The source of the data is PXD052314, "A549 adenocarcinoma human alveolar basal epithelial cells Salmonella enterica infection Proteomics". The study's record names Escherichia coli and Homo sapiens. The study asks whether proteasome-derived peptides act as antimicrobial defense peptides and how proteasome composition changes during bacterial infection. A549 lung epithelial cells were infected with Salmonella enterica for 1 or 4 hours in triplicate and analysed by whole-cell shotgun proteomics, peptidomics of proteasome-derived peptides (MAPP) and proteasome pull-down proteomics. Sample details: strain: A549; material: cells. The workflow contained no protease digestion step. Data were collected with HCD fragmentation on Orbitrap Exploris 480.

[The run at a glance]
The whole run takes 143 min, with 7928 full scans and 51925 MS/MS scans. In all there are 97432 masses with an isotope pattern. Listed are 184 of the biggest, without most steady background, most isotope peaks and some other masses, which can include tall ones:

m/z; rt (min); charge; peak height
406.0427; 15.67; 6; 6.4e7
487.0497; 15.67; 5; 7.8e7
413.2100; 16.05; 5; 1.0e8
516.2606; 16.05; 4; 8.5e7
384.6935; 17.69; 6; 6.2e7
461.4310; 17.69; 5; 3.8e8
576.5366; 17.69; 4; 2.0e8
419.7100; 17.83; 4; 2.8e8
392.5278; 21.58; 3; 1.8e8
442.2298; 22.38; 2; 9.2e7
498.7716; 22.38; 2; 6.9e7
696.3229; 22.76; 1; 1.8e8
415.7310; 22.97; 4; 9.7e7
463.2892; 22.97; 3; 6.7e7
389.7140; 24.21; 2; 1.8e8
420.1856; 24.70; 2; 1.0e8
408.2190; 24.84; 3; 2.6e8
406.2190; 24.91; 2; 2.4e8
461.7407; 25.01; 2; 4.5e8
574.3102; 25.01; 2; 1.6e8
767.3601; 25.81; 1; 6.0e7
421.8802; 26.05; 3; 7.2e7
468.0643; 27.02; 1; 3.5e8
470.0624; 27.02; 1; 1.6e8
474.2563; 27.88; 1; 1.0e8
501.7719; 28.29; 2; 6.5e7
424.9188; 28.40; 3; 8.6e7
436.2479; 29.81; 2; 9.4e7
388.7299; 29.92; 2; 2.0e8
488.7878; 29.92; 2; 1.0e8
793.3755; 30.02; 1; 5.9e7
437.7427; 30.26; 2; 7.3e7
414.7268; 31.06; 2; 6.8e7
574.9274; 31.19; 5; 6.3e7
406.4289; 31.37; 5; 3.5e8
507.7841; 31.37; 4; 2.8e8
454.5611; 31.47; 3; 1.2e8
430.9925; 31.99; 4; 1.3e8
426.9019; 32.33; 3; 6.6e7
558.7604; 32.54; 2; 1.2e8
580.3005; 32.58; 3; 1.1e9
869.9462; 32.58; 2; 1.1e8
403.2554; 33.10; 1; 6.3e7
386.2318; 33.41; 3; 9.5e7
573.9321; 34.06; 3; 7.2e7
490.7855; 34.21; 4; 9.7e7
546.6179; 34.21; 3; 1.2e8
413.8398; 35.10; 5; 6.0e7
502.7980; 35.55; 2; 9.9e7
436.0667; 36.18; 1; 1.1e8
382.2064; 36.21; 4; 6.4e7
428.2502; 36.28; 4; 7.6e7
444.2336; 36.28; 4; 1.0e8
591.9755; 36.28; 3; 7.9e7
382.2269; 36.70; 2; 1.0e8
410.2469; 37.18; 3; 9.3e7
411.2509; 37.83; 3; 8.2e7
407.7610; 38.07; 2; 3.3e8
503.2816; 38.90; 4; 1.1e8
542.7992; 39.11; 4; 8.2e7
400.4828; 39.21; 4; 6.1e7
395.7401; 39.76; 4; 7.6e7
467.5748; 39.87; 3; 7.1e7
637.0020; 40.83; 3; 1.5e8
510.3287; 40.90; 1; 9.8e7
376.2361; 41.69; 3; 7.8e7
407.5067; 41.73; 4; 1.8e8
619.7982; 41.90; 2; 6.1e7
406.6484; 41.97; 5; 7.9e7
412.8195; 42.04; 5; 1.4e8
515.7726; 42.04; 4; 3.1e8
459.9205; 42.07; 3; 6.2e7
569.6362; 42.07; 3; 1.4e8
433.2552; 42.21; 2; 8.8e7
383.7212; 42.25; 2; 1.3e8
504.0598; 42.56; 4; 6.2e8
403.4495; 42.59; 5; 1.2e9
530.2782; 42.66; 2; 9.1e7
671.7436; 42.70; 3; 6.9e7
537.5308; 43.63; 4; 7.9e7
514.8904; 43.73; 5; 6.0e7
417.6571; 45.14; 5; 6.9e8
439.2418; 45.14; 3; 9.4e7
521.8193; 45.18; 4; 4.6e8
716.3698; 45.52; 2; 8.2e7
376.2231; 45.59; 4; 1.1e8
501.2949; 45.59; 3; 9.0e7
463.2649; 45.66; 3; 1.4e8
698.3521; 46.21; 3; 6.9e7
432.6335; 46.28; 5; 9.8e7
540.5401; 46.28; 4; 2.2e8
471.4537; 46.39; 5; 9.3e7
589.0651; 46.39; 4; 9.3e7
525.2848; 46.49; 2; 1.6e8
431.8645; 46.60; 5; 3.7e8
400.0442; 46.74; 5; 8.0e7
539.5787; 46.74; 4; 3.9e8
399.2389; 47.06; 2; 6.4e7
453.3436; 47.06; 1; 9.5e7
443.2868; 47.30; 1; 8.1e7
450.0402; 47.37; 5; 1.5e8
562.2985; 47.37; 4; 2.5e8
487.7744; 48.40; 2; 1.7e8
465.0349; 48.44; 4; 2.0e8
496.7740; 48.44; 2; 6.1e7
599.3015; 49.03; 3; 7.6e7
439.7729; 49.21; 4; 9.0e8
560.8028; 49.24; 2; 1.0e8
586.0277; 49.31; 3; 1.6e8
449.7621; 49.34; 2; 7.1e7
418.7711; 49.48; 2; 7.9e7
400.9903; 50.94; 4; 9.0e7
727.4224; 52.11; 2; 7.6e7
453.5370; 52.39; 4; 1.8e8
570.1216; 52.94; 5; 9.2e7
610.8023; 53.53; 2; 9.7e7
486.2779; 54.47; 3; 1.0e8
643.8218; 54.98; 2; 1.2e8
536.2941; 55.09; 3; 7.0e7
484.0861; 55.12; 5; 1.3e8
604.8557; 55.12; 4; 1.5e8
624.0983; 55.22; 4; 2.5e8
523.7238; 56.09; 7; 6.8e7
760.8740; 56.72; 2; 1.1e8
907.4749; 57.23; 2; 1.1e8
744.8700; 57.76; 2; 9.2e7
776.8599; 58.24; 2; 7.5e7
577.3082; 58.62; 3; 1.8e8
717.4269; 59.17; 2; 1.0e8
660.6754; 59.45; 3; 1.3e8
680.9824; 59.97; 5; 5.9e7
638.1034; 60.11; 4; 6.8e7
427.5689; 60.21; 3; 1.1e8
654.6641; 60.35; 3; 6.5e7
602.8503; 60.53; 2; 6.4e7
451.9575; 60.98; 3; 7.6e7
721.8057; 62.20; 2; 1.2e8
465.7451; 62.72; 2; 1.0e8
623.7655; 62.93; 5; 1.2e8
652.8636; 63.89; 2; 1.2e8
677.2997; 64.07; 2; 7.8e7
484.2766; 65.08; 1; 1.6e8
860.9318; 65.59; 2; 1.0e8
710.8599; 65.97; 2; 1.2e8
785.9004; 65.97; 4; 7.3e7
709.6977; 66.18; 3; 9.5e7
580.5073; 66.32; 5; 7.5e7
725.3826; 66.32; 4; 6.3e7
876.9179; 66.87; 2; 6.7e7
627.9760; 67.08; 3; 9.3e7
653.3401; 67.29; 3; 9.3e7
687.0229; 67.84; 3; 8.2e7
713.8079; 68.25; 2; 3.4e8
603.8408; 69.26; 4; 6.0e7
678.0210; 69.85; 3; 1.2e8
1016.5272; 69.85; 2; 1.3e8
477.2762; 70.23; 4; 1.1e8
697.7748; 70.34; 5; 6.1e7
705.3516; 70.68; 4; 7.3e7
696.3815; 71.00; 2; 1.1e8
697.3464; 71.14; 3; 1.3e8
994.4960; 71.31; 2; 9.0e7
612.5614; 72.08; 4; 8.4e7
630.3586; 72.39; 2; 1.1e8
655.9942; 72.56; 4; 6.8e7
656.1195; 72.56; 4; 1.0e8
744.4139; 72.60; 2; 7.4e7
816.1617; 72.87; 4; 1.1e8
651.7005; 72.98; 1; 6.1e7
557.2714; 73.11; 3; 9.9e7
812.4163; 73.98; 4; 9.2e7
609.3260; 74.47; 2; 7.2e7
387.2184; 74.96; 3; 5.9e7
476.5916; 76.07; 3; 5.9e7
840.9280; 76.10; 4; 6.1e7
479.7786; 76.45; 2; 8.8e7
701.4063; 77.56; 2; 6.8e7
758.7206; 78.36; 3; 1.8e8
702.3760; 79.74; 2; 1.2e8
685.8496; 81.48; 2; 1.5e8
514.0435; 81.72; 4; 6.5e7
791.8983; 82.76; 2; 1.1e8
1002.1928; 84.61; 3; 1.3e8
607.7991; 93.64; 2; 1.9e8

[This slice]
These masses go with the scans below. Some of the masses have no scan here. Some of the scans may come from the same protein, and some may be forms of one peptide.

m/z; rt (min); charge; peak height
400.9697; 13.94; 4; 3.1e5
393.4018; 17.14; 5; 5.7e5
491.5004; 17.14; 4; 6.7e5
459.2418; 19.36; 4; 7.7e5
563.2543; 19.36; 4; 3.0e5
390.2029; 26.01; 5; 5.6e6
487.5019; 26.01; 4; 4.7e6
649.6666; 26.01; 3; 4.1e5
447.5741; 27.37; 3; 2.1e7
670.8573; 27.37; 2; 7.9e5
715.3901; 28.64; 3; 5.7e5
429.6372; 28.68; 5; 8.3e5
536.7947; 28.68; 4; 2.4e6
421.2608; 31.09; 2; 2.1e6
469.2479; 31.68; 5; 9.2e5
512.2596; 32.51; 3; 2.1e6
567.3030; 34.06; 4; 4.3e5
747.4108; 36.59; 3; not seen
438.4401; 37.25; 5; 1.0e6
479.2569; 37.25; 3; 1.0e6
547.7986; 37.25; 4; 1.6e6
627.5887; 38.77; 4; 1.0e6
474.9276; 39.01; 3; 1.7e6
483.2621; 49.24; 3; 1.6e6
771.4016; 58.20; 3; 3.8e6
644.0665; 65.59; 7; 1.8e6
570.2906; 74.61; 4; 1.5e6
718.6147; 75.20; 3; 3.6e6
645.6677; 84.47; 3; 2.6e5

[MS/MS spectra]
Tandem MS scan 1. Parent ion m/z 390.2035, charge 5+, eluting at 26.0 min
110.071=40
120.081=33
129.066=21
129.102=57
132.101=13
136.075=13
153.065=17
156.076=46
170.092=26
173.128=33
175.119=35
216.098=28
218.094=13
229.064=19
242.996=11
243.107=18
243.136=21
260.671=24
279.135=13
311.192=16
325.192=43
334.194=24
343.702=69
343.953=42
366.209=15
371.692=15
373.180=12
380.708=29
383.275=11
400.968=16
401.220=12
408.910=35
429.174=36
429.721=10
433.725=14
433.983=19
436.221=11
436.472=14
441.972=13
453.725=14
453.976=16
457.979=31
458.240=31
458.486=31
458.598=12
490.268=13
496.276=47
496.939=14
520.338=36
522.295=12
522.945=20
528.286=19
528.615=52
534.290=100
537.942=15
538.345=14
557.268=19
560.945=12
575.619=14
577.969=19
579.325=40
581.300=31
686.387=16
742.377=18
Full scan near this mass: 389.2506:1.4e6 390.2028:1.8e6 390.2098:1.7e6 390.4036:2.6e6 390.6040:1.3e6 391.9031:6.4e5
Putative peptide: TNMNDFKRVVGKKGESH (99%)
From: Thioredoxin-like protein 1 (TXNL1, O43396)
Annotation: y14^3 534.290; y13^3 496.276; y1 156.076; immonium H 110.071; y4 429.174; y11^3 408.910; immonium F 120.081; b2 216.098; y15^3 577.969; y5 557.268; y2 243.107; y7 742.377; y12^2 686.387; y10^3 366.209; y7^2 371.692; y5^2 279.135

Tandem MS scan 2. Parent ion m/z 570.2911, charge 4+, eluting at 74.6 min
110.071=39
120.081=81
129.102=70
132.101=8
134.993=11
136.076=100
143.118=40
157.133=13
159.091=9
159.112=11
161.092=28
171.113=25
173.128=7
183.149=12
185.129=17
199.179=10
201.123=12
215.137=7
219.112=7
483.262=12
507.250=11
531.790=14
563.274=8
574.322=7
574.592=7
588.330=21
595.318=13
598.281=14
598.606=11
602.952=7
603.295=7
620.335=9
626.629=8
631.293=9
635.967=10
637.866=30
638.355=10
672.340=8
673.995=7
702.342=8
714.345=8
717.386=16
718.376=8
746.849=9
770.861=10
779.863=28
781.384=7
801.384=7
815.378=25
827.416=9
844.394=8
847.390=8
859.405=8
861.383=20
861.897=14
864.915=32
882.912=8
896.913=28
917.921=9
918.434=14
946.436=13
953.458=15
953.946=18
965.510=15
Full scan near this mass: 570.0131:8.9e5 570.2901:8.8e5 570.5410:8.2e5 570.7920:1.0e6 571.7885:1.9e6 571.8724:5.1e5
Putative peptide: AFFHLQDYDQARHYLLAAV (90%)
From: Tetratricopeptide repeat protein 9C (TTC9C, Q8N5M4)
Annotation: immonium Y 136.076; immonium F 120.081; immonium H 110.071; b14^2 896.913; b13^2 815.378; y2-H2O 171.113; b15^2 953.458; b14^3 598.281; b15^3 635.967; b12^2 746.849; y11-NH3^2 620.335; b7 859.405; b2 219.112

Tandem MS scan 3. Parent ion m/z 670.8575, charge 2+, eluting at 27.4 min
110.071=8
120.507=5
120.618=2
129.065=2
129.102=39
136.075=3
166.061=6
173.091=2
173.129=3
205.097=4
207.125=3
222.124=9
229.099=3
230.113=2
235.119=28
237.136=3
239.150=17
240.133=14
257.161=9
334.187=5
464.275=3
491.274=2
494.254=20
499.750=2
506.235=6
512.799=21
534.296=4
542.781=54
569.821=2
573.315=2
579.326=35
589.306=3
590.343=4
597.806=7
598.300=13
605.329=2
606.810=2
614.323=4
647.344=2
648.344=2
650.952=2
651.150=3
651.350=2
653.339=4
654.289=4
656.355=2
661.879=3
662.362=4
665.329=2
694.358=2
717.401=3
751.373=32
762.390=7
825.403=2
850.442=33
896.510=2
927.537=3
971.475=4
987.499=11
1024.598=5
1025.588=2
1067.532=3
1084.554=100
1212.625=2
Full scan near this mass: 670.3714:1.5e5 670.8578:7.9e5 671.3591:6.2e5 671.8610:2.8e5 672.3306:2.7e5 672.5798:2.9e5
Putative peptide: KQPHVGDYRQL (90%)
Annotation: y9 1084.554; y9^2 542.781; y4 579.326; y7 850.442; y6 751.373; internal-PH 235.119; y8^2 494.254; b2-H2O 239.150; b2-NH3 240.133; y10-NH3^2 598.300; y8 987.499; b2 257.161; immonium H 110.071; y10-H2O^2 597.806; b7 762.390; internal-PHVGD 506.235; internal-PHV 334.187; b5 590.343; internal-PH-CO 207.125; y9-NH3 1067.532; internal-HV 237.136; immonium Y 136.075; b5-NH3 573.315; y10^2 606.810; b4 491.274; y5 694.358

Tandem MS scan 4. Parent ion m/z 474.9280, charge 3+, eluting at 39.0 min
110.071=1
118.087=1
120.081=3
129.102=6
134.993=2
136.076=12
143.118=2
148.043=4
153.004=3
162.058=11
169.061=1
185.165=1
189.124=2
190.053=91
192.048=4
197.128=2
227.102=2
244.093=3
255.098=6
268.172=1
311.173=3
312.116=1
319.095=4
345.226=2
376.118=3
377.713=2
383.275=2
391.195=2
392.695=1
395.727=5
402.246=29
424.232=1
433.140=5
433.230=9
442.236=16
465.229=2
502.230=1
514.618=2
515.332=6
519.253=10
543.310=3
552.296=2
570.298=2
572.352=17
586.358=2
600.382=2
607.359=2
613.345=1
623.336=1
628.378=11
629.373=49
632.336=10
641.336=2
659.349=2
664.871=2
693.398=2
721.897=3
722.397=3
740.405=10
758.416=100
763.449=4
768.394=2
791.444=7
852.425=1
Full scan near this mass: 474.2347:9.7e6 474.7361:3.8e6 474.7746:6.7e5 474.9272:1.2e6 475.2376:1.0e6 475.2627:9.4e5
Putative peptide: RLLTSGYLQRES (90%)
From: Ubiquitin thioesterase OTUB1 (OTUB1, Q96FW1)
Annotation: immonium Y 136.076; b6 628.378; y5 632.336; y4 519.253; b7 791.444; a7 763.449; y3 391.195; b3 383.275; a6 600.382; y7 852.425; y4-NH3 502.230

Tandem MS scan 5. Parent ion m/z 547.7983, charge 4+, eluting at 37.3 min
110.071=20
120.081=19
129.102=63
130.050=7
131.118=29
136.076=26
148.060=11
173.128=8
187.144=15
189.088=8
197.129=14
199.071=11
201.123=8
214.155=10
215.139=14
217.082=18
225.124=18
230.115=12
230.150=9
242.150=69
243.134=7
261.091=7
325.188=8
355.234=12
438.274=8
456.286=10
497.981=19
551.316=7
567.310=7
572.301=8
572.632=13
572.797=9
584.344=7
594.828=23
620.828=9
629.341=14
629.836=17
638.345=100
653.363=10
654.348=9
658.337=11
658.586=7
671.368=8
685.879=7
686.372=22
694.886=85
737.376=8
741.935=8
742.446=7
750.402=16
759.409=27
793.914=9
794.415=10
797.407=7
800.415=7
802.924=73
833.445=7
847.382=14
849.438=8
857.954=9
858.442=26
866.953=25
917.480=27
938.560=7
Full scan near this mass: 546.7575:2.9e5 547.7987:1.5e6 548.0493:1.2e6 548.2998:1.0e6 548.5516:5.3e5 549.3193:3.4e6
Putative peptide: LQLTQSELSSYHRKEKQL (99%)
From: Tetratricopeptide repeat protein 9C (TTC9C, Q8N5M4)
Annotation: y10^2 638.345; y11^2 694.886; y13^2 802.924; b2 242.150; y12^2 759.409; y15^2 917.480; y14-NH3^2 858.442; immonium Y 136.076; y14^2 866.953; y9^2 594.828; b17^3 686.372; immonium H 110.071; b2-NH3 225.124; internal-SE 217.082; y10-NH3^2 629.836; y12-H2O^2 750.402; internal-LT-CO 187.144; internal-LT-H2O 197.129; y10-H2O^2 629.341; internal-LT 215.139; internal-TQ 230.115; b3 355.234; internal-SE-H2O 199.071; b4 456.286; b6-H2O 653.363; a2 214.155; y13-NH3^2 794.415; b6-NH3 654.348; y13-H2O^2 793.914; y14-H2O^2 857.954; b4-H2O 438.274; b6 671.368; internal-LS-CO 173.128; internal-SE-CO 189.088; internal-LS 201.123; y7 938.560; y8^2 551.316; b5 584.344; b5-NH3 567.310; b7 800.415; y11-H2O^2 685.879; y2-NH3 243.134

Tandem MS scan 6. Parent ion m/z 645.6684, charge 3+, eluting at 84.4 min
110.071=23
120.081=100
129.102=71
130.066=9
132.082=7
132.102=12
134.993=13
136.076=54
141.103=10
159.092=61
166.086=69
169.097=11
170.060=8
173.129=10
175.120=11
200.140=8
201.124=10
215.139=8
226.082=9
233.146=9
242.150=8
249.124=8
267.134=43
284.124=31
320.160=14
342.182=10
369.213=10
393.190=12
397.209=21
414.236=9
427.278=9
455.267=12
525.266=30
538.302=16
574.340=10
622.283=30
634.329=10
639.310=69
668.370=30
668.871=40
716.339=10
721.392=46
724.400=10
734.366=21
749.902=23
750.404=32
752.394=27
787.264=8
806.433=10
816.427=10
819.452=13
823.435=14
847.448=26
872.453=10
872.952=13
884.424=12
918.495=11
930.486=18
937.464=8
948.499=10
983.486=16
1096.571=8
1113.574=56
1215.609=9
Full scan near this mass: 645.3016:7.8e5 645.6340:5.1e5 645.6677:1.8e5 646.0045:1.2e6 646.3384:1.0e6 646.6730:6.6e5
Putative peptide: GLEPQPVGLIAVGAAGGGGGGSGG (40%); else AAVTVPEPPPEPESSITLT (15%)
From: Neurobeachin (NBEA, Q8NFP9), if the peptide is right
Annotation for the first candidate: b7 721.392; b5 525.266; b4 397.209; a4 369.213

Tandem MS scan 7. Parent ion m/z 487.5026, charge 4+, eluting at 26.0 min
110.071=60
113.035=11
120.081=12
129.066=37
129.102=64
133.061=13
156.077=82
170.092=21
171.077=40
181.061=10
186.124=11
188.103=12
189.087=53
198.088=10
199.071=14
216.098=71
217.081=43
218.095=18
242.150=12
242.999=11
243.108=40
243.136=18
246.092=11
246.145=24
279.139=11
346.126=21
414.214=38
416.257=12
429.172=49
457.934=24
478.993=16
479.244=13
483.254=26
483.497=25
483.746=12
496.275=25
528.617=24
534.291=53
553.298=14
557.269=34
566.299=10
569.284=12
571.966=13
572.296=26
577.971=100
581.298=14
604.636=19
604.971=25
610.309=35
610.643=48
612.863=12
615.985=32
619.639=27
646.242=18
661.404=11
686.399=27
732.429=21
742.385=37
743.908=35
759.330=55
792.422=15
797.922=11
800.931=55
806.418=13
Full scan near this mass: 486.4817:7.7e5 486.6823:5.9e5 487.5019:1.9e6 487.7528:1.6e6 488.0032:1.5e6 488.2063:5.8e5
Same neutral mass as scan 1, in a different charge state and at about the same time. The peaks in common include that scan's y4, y5, y5^2, y7, y12^2, y13^3, y14^3 and y15^3.
Putative peptide: TNMNDFKRVVGKKGESH (99%)
From: Thioredoxin-like protein 1 (TXNL1, O43396)
Annotation: y15^3 577.971; y1 156.077; b2 216.098; immonium H 110.071; y14^2 800.931; y14^3 534.291; internal-ES-CO 189.087; y4 429.172; internal-ES 217.081; y2 243.108; y7 742.385; y13^2 743.908; y5 557.269; y16^3 615.985; y12^2 686.399; y13^3 496.275; y12^3 457.934; internal-NM-CO 218.095; y14-NH3^2 792.422; b2-NH3 199.071; a2 188.103; y11^2 612.863; immonium F 120.081; y5^2 279.139; internal-GK 186.124; internal-NM 246.092; b2-H2O 198.088

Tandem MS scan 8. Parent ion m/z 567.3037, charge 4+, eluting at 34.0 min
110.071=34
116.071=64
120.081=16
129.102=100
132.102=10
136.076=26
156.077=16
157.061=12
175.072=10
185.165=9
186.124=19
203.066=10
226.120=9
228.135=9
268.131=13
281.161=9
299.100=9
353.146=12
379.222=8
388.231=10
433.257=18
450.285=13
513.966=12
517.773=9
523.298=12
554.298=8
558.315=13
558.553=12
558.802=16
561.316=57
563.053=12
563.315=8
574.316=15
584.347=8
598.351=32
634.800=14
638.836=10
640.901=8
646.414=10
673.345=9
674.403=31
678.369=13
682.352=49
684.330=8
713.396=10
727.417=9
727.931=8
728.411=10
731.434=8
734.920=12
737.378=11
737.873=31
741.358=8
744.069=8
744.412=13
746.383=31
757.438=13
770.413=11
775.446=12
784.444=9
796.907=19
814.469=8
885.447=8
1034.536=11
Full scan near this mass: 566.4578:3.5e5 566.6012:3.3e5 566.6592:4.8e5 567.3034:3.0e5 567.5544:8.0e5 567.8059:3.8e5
Putative peptide: RYLQLTQSELSSYHRKEK (90%)
From: Tetratricopeptide repeat protein 9C (TTC9C, Q8N5M4)
Annotation: y1-H2O 129.102; b4 561.316; y11^2 682.352; immonium H 110.071; b5 674.403; y12-NH3^2 737.873; y12^2 746.383; immonium Y 136.076; y13^2 796.907; b3 433.257; y9^2 574.316; b6-H2O 757.438; b6 775.446; internal-SS-H2O 157.061; parent-NH3^4 563.053; y8 1034.536; y12-H2O^2 737.378; y10^2 638.836; b6^2 388.231; internal-SS 175.072; b4^2 281.161; y8^2 517.773; y11-H2O^2 673.345; b6-H2O^2 379.222

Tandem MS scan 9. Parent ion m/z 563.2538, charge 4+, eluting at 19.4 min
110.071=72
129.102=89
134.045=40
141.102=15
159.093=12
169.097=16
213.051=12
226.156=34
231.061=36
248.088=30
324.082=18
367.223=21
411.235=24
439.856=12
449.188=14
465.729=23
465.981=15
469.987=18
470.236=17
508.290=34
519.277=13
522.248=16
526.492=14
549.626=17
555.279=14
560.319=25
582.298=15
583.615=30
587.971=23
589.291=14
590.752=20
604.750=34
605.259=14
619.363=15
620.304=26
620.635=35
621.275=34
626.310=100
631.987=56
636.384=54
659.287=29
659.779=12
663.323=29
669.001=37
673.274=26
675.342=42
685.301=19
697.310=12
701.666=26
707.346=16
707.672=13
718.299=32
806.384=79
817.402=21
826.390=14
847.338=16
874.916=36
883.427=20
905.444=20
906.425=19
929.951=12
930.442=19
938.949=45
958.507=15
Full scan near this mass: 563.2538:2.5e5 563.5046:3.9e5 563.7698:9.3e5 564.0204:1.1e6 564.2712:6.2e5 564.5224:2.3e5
Putative peptide: RTDTEDEHSHHVMDSVRQA (90%)
From: Tetratricopeptide repeat protein 5 (TTC5, Q8N0Z6)
Annotation: y7 806.384; immonium H 110.071; y6 675.342; b10^2 604.750; b6 718.299; b11^2 673.274; y5 560.319; y8 905.444; b7 847.338; b11^3 449.188

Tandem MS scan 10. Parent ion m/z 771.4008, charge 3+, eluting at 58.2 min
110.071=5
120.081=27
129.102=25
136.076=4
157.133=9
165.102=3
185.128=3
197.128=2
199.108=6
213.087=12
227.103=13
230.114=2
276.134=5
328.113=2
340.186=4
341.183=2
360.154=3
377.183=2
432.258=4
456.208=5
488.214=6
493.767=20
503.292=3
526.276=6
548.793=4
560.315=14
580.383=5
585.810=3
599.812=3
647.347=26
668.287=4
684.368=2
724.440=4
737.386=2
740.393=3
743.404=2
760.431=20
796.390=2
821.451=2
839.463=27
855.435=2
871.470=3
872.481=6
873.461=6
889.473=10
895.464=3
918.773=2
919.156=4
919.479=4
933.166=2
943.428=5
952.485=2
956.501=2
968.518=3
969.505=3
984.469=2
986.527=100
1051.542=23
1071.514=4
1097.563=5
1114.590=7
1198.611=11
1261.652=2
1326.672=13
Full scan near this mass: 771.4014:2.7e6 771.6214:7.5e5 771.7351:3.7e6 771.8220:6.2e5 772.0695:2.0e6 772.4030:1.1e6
Putative peptide: VGVKPVGSDPDFQPELSGAGSRL (99%)
From: Thioredoxin-like protein 1 (TXNL1, O43396)
Annotation: y10 986.527; immonium F 120.081; b9 839.463; y7 647.347; a2 129.102; b11 1051.542; y8 760.431; y10^2 493.767; y6 560.315; internal-PE 227.103; b13 1326.672; internal-DP 213.087; b12 1198.611; y9 889.473; y11 1114.590; internal-PE-CO 199.108; b11^2 526.276; internal-PDFQ 488.214; internal-FQ 276.134; internal-PVGSD 456.208; y11-NH3 1097.563; b6 580.383; y11-H2O^2 548.793; y4 432.258; internal-PEL 340.186; b8 724.440; internal-PDF 360.154; y10-NH3 969.505; y9-H2O 871.470; y10-H2O 968.518; b12^2 599.812; y5 503.292; internal-DPD 328.113; internal-PV 197.128; b9-H2O 821.451; internal-PVGS 341.183; y12 1261.652; y8-NH3 743.404

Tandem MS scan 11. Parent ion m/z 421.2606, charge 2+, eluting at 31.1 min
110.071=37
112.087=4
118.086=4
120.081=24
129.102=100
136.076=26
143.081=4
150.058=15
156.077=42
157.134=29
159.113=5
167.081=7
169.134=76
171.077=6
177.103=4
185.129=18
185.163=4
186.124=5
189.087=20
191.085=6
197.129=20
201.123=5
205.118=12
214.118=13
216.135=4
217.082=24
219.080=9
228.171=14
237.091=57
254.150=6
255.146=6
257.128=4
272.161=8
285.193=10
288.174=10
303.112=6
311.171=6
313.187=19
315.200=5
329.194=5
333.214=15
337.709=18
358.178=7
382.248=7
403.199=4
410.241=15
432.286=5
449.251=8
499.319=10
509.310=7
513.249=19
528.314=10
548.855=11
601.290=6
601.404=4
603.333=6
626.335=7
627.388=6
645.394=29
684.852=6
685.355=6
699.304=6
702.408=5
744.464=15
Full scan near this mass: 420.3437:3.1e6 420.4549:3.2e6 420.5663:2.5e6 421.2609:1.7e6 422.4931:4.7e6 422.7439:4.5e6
Putative peptide: PVGGVVKSV (99%)
From: Ribosome biogenesis protein BOP1 (BOP1, Q14137)
Annotation: a2 169.134; y7 645.394; b2 197.129; internal-VGGV 313.187; y3 333.214; b5 410.241; y8 744.464; internal-VGG 214.118; y2 205.118; b6 509.310; a5 382.248; b3 254.150; b4 311.171; y7-H2O 627.388; y4 432.286; y3-H2O 315.200; y1 118.086

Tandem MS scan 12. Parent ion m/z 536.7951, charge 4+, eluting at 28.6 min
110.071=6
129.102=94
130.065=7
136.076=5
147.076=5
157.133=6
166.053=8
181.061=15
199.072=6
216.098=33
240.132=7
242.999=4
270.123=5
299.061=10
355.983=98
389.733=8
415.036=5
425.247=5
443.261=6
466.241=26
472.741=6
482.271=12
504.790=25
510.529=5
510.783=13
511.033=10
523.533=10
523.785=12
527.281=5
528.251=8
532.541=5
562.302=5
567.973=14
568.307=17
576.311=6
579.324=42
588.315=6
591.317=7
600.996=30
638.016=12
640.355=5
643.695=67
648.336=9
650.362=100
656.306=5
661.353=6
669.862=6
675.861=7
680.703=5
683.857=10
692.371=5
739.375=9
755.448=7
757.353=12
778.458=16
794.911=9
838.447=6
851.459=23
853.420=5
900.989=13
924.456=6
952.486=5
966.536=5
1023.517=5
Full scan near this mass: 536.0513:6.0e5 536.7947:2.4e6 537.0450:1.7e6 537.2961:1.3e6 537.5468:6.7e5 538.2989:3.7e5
Putative peptide: SQKVLERQPDNAKALYRAG (99%)
From: Tetratricopeptide repeat protein 9C (TTC9C, Q8N5M4)
Annotation: y6 650.362; y17^3 643.695; y5 579.324; b2 216.098; y16^3 600.996; y4 466.241; y15^2 851.459; y15^3 isotope 568.307; y7 778.458; y15^3 567.973; y16^2 900.989; y9^2 482.271; b12^2 683.857; b11^2 648.336; y14^2 794.911; y7^2 389.733; b10^2 591.317; b4 443.261; y11^2 588.315; b2-NH3 199.072; y5-NH3 562.302; y8^2 425.247; parent-NH3^4 532.541; immonium Y 136.076; y2 147.076

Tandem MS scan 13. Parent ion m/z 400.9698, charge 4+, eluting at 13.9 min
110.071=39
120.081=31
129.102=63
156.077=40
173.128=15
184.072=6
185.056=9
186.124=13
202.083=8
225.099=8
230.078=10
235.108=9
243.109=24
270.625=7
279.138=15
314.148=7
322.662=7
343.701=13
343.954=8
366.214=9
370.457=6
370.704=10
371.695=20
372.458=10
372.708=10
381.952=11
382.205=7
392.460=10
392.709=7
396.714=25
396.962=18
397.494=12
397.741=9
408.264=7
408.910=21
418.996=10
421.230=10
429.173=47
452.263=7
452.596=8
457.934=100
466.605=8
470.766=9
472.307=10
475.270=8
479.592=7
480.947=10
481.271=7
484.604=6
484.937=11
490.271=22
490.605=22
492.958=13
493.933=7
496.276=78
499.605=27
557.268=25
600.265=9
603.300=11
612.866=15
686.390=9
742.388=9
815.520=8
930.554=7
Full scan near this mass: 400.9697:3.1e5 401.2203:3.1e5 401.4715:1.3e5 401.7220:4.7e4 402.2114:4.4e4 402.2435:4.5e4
Against scan 1, this peptide measures about 346.13 Da lighter. Recurring here: scan 1's y5, y5^2, y7, y7^2, y10^3, y11^3, y12^2 and y13^3.
Putative peptide: NDFKRVVGKKGESH (99%)
From: Thioredoxin-like protein 1 (TXNL1, O43396)
Annotation: y12^3 457.934; y13^3 496.276; y4 429.173; y1 156.077; immonium H 110.071; immonium F 120.081; parent-NH3^4 396.714; y5 557.268; y2 243.109; y11^3 408.910; y7^2 371.695; parent-NH3^4 isotope 396.962; y11^2 612.866; y5^2 279.138; internal-GK 186.124; y12^4 343.701; y13^4 isotope 372.708; y8^2 421.230; b2 230.078; y13^4 372.458; y9^2 470.766; y7 742.388; y12^2 686.390; y10^3 366.214; y12^4 isotope 343.954; y2-H2O 225.099; a2 202.083; b5-NH3^2 322.662; y5-NH3^2 270.625

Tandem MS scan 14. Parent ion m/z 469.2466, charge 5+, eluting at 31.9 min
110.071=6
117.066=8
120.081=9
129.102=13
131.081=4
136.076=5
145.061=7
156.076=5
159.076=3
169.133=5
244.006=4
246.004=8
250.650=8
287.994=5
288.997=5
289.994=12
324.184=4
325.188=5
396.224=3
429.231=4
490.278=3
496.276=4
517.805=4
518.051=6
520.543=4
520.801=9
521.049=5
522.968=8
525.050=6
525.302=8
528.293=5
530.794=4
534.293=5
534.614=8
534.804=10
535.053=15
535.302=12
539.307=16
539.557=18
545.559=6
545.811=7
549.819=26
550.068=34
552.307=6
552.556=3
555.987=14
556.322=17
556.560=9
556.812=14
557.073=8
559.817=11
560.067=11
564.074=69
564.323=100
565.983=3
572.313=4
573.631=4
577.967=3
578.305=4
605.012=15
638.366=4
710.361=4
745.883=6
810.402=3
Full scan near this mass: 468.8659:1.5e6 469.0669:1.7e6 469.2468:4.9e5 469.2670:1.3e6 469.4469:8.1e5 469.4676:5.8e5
Compared with scan 7, the neutral mass is about 395.22 Da heavier. Shared peaks include that scan's y1, y13^3, y14^3 and y15^3.
Putative peptide: PVQATNMNDFKRVVGKKGESH (90%)
From: Thioredoxin-like protein 1 (TXNL1, O43396)
Annotation: immonium F 120.081; immonium H 110.071; b3 325.188; a2 169.133; y14^3 534.293; y1 156.076; y15^3 isotope 578.305; y13^3 496.276; y15^3 577.967; b4 396.224

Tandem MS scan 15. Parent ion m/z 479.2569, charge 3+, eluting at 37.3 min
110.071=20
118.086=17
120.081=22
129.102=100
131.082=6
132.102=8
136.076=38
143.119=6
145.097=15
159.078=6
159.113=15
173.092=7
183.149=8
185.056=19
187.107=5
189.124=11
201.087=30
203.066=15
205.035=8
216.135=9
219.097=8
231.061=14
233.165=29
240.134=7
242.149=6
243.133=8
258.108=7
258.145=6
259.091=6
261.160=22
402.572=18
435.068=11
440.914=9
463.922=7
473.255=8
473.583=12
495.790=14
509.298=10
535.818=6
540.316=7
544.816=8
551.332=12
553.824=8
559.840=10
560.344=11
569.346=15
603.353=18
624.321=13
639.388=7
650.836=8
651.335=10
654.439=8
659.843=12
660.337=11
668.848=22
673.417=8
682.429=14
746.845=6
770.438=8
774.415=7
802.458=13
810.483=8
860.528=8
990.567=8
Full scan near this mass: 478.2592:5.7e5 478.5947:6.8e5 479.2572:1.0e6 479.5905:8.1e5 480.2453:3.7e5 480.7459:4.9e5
Putative peptide: DDSKELQRFKAV (99%)
From: Ubiquitin thioesterase OTUB1 (OTUB1, Q96FW1)
Annotation: immonium F 120.081; y10^3 402.572; y10^2 603.353; y1 118.086; a2 203.066; y3^2 159.113; y8^2 495.790; b2 231.061; b10^2 624.321; parent-NH3^3 473.583; b11^2 659.843; y9^2 isotope 560.344; y2 189.124; y9^2 559.840; b11-NH3^2 651.335; y11^3 440.914; y8 990.567; b11-H2O^2 650.836; parent-H2O^3 473.255

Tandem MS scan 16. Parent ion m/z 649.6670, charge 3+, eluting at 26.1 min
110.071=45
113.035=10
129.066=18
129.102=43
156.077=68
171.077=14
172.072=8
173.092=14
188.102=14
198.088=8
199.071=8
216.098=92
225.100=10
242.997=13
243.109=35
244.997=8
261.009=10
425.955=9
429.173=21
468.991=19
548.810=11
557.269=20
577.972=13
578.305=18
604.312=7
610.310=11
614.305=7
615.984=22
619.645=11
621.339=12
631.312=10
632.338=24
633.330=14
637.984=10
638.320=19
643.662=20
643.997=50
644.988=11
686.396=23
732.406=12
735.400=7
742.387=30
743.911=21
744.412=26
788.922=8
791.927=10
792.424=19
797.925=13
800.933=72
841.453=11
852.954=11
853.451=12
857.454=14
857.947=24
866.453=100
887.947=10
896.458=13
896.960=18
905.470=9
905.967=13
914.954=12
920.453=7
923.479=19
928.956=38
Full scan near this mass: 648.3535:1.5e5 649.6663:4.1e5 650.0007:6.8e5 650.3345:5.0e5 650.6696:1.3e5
Same neutral mass as scan 1, in a different charge state and at about the same time. Recurring here: scan 1's b2, y1, y2, y4, y5, y7, y12^2 and y15^3.
Putative peptide: TNMNDFKRVVGKKGESH (99%)
From: Thioredoxin-like protein 1 (TXNL1, O43396)
Annotation: y15^2 866.453; b2 216.098; y14^2 800.933; y1 156.077; parent-NH3^3 643.997; immonium H 110.071; y2 243.109; y7 742.387; y13^2 isotope 744.412; y15-NH3^2 857.947; y12^2 686.396; y16^3 615.984; y13^2 743.911; y4 429.173; parent-H2O^3 643.662; y5 557.269; y16^2 923.479; y14-NH3^2 792.424; y15^3 isotope 578.305; b16^2 isotope 896.960; a2 188.102; y15-H2O^2 857.454; b16^2 896.458; y15^3 577.972; b15^2 isotope 853.451; y16-NH3^2 914.954; y8 841.453; y10^2 548.810; b15^2 852.954; y14-H2O^2 791.927; y2-H2O 225.100; b16-NH3^2 887.947; b2-H2O 198.088; b2-NH3 199.071; y13-NH3^2 735.400

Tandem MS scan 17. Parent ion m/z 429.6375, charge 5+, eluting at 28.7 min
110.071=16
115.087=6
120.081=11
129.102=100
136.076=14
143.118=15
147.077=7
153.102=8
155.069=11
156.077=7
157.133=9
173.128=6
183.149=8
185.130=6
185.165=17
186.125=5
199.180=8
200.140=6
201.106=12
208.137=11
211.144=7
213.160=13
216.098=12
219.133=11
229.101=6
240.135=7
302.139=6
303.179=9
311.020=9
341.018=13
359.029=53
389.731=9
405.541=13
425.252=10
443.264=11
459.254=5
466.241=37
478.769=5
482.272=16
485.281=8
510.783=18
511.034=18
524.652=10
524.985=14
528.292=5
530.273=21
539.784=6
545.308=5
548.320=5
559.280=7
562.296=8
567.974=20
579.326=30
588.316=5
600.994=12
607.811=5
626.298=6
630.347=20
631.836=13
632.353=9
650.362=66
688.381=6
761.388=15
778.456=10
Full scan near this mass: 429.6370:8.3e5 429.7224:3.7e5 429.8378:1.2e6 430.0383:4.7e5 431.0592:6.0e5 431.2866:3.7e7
The same neutral mass as scan 12, in a different charge state and at about the same time. Shared peaks include that scan's y6, y7, y7^2, y8^2, y9^2, y11^2, y15^3 and y16^3.
Putative peptide: SQKVLERQPDNAKALYRAG (99%)
From: Tetratricopeptide repeat protein 9C (TTC9C, Q8N5M4)
Annotation: y6 650.362; y4 466.241; y5 579.326; y14^3 530.273; y15^3 567.974; y9^2 482.272; immonium Y 136.076; b2 216.098; y16^3 600.994; b4 443.264; y8^2 425.252; y7 778.456; y7^2 389.731; y3 303.179; y5-NH3 562.296; b8^2 485.281; y2 147.077; y10^2 539.784; y11^2 588.316

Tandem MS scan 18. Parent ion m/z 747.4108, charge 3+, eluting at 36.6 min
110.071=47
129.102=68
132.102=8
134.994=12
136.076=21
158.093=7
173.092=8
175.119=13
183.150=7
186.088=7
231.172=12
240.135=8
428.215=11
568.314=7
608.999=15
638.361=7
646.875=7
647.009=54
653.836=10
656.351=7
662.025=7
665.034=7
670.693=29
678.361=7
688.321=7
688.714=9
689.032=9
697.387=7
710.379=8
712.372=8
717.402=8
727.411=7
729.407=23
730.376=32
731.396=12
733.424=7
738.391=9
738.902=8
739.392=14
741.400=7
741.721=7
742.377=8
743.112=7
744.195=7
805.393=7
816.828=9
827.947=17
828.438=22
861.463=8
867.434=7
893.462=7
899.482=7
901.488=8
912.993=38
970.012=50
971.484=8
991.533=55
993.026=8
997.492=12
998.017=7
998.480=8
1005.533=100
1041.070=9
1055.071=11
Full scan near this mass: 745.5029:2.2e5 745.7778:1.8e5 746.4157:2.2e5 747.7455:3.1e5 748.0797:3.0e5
Putative peptide: unidentified

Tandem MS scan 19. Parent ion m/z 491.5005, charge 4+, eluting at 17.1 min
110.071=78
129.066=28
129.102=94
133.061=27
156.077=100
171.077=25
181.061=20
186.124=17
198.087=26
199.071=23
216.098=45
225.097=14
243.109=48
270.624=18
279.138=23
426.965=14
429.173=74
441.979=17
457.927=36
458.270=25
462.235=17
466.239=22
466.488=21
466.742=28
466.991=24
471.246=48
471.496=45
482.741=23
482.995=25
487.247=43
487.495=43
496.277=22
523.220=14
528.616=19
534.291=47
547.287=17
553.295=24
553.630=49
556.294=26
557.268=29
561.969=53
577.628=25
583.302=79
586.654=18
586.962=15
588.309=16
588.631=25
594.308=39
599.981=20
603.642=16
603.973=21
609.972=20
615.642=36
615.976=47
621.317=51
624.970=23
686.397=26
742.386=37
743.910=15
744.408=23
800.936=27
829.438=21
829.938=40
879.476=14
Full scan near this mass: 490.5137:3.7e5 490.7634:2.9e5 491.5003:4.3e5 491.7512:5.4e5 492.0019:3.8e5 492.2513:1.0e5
Compared with scan 7, the neutral mass is about 15.99 Da heavier. Shared peaks include that scan's y5, y5^2, y7, y12^2, y13^2, y13^3, y14^2 and y14^3. Moved by the same mass, divided by the ion's charge: that scan's y15^3 to 583.302, y16^3 to 621.317.
Putative peptide: TNM[Oxidation]NDFKRVVGKKGESH (99%)
From: Thioredoxin-like protein 1 (TXNL1, O43396)
Annotation: y1 156.077; y15^3 583.302; immonium H 110.071; y4 429.173; y16^3 621.317; y2 243.109; y14^3 534.291; b2 216.098; parent-NH3^4 487.247; parent-NH3^4 isotope 487.495; y7 742.386; y5 557.268; y16^4 2nd isotope 466.742; y14^2 800.936; b2-H2O 198.087; y12^2 686.397; y16^4 3rd isotope 466.991; y13^2 isotope 744.408; y5^2 279.138; b2-NH3 199.071; y16^4 466.239; y13^3 496.277; y16^4 isotope 466.488; y5-NH3^2 270.624; internal-GK 186.124; y13^2 743.910; y2-H2O 225.097

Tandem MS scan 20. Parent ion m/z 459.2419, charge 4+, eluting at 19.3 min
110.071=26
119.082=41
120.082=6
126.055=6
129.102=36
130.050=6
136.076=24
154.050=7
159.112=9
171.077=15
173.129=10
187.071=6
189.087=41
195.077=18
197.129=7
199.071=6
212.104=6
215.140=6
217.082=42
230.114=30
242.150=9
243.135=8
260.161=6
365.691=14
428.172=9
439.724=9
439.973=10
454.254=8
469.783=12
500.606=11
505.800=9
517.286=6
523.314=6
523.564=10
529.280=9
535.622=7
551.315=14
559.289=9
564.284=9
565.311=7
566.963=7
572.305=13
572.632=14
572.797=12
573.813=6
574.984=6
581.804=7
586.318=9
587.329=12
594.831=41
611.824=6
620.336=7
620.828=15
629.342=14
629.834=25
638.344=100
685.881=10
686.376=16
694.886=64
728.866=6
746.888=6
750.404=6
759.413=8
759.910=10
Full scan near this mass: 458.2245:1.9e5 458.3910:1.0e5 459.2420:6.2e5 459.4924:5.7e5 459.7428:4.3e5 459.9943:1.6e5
Relative to scan 5, the neutral mass is about 354.23 Da lighter. Recurring here: scan 5's y8^2, y9^2, y10^2, y11^2 and y12^2. Moved by the same mass: that scan's b5 to 230.114 (b2 here).
Putative peptide: TQSELSSYHRKEKQL (99%)
From: Tetratricopeptide repeat protein 9C (TTC9C, Q8N5M4)
Annotation: y10^2 638.344; y11^2 694.886; internal-SE 217.082; internal-SE-CO 189.087; y9^2 594.831; b2 230.114; immonium H 110.071; y10-NH3^2 629.834; immonium Y 136.076; y11-NH3^2 686.376; y8^2 551.315; y10-H2O^2 629.342; y7^2 469.783; y12^2 isotope 759.910; y11-H2O^2 685.881; y9-NH3^2 586.318; y2-H2O 242.150; y12^2 759.413; y2-NH3 243.135; y13^3 535.622; b2-H2O 212.104; y12-H2O^2 750.404; internal-SE-H2O 199.071; y2 260.161

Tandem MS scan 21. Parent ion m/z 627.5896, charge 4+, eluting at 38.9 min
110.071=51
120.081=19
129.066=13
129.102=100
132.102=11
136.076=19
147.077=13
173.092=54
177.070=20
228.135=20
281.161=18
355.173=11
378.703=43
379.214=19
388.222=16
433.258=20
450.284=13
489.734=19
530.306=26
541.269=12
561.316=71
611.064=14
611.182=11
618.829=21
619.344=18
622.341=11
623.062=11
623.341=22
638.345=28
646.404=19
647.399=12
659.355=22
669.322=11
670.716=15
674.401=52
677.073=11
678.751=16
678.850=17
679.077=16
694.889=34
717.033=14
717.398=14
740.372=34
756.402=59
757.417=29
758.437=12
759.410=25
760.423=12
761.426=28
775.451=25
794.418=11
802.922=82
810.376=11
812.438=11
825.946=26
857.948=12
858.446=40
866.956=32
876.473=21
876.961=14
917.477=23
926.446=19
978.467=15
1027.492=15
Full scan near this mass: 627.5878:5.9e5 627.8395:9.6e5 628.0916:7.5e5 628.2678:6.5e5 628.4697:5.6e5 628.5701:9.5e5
Compared with scan 8, the neutral mass is about 241.14 Da heavier. Recurring here: that scan's b3, b4, b4^2, b5 and b6. Shifted by that mass, divided by the ion's charge: that scan's y8^2 to 638.345 (y10^2 here), y9^2 to 694.889 (y11^2 here), y10^2 to 759.410 (y12^2 here), y11^2 to 802.922 (y13^2 here), y12^2 to 866.956 (y14^2 here).
Putative peptide: RYLQLTQSELSSYHRKEKQL (90%)
From: Tetratricopeptide repeat protein 9C (TTC9C, Q8N5M4)
Annotation: y13^2 802.922; b4 561.316; b5 674.401; immonium H 110.071; y14-NH3^2 858.446; y11^2 694.889; y14^2 866.956; y10^2 638.345; y12^2 759.410; b6 775.451; y15^2 917.477; parent-NH3^4 623.341; b3 433.258; a5 646.404; immonium Y 136.076; b4^2 281.161; y14-H2O^2 857.948; y13-NH3^2 794.418; y1 132.102

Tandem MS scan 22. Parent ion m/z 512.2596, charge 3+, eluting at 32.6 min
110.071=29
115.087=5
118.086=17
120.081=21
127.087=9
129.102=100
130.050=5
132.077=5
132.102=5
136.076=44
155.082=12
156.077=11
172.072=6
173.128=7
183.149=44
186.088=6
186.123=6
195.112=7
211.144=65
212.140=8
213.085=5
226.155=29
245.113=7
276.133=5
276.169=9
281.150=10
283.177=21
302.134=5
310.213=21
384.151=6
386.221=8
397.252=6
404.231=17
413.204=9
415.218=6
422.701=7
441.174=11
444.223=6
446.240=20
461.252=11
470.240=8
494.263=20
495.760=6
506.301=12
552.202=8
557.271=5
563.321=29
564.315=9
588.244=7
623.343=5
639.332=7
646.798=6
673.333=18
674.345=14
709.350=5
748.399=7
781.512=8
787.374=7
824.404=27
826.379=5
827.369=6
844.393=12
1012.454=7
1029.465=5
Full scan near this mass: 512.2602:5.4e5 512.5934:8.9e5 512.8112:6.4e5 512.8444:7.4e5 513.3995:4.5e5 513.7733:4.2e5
Putative peptide: KFQGPDNGQGPKYV (99%)
From: Thioredoxin-like protein 1 (TXNL1, O43396)
Annotation: immonium Y 136.076; y5 563.321; immonium F 120.081; internal-GPK 283.177; internal-GPKY 446.240; b6 673.333; b3 404.231; y1 118.086; y6-NH3 674.345; y4 506.301; b8 844.393; b4 461.252; y2 281.150; b2 276.169; b3-H2O 386.221; b8^2 422.701; b7 787.374; b10-NH3 1012.454; y7 748.399; internal-GPDN 384.151; b4-NH3 444.223; b8-NH3 827.369; b13^2 709.350; b10 1029.465; b8-H2O 826.379; y11-H2O^2 557.271

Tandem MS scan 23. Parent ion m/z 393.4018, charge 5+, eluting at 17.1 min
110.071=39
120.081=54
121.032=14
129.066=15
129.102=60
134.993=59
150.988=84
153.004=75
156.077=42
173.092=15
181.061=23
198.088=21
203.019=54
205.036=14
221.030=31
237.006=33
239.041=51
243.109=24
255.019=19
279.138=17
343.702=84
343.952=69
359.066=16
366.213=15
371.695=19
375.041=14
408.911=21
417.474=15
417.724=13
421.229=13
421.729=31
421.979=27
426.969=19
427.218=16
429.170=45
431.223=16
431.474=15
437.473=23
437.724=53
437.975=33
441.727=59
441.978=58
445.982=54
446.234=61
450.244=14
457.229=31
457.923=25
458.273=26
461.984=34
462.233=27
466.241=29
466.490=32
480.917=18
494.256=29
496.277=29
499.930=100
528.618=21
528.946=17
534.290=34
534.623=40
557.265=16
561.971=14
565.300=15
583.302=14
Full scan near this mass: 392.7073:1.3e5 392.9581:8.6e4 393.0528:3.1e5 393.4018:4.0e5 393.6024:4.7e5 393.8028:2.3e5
Same neutral mass as scan 19, at another charge and at about the same time. The peaks in common include scan 19's y1, y2, y4, y5, y5^2, y13^3, y14^3 and y15^3.
Putative peptide: TNM[Oxidation]NDFKRVVGKKGESH (99%)
From: Thioredoxin-like protein 1 (TXNL1, O43396)
Annotation: immonium F 120.081; y4 429.170; y1 156.077; y14^3 isotope 534.623; immonium H 110.071; y14^3 534.290; y13^3 496.277; y2 243.109; b2-H2O 198.088; y11^3 408.911; y7^2 371.695; y5^2 279.138; y5 557.265; y10^3 366.213; y15^3 583.302; y8^2 421.229

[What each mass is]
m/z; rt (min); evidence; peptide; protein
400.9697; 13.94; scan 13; NDFKRVVGKKGESH; TXNL1
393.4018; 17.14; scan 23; TNM[Oxidation]NDFKRVVGKKGESH; TXNL1
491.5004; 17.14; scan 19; TNM[Oxidation]NDFKRVVGKKGESH; TXNL1
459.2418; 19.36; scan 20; TQSELSSYHRKEKQL; TTC9C
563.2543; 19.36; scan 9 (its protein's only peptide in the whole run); RTDTEDEHSHHVMDSVRQA; TTC5 (rests on one peptide)
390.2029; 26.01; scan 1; TNMNDFKRVVGKKGESH; TXNL1
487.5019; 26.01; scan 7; TNMNDFKRVVGKKGESH; TXNL1
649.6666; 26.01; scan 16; TNMNDFKRVVGKKGESH; TXNL1
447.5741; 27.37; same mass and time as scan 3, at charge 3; KQPHVGDYRQL; -
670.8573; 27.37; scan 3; KQPHVGDYRQL; -
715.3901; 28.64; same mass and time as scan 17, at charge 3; SQKVLERQPDNAKALYRAG; TTC9C
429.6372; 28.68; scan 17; SQKVLERQPDNAKALYRAG; TTC9C
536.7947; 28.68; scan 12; SQKVLERQPDNAKALYRAG; TTC9C
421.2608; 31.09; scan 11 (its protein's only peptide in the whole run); PVGGVVKSV; BOP1 (rests on one peptide)
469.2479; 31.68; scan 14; PVQATNMNDFKRVVGKKGESH; TXNL1
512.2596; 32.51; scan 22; KFQGPDNGQGPKYV; TXNL1
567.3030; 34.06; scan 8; RYLQLTQSELSSYHRKEK; TTC9C
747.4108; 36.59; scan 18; unassigned; -
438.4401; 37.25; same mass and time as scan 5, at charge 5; LQLTQSELSSYHRKEKQL; TTC9C
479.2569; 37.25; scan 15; DDSKELQRFKAV; OTUB1
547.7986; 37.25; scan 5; LQLTQSELSSYHRKEKQL; TTC9C
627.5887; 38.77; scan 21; RYLQLTQSELSSYHRKEKQL; TTC9C
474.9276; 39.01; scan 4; RLLTSGYLQRES; OTUB1
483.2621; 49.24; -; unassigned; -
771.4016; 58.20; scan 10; VGVKPVGSDPDFQPELSGAGSRL; TXNL1
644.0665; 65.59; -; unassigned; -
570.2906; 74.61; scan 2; AFFHLQDYDQARHYLLAAV; TTC9C
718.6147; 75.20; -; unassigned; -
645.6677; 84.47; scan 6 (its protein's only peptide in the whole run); GLEPQPVGLIAVGAAGGGGGGSGG (only a guess); NBEA, if the peptide is right (rests on one peptide)

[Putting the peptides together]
- Scans 1, 7, 10, 13, 14, 16, 19, 22 and 23: 5 peptides of Thioredoxin-like protein 1 (TXNL1, O43396). These scans cover residues 2-24, 181-194 and 269-289 of its 289 residues.
- Scans 2, 5, 8, 12, 17, 20 and 21: 6 peptides of Tetratricopeptide repeat protein 9C (TTC9C, Q8N5M4). These scans cover residues 97-115, 117-135 and 146-165 of its 171 residues.
- Scans 4 and 15: 2 peptides of Ubiquitin thioesterase OTUB1 (OTUB1, Q96FW1). These scans cover residues 106-117 and 176-187 of its 271 residues.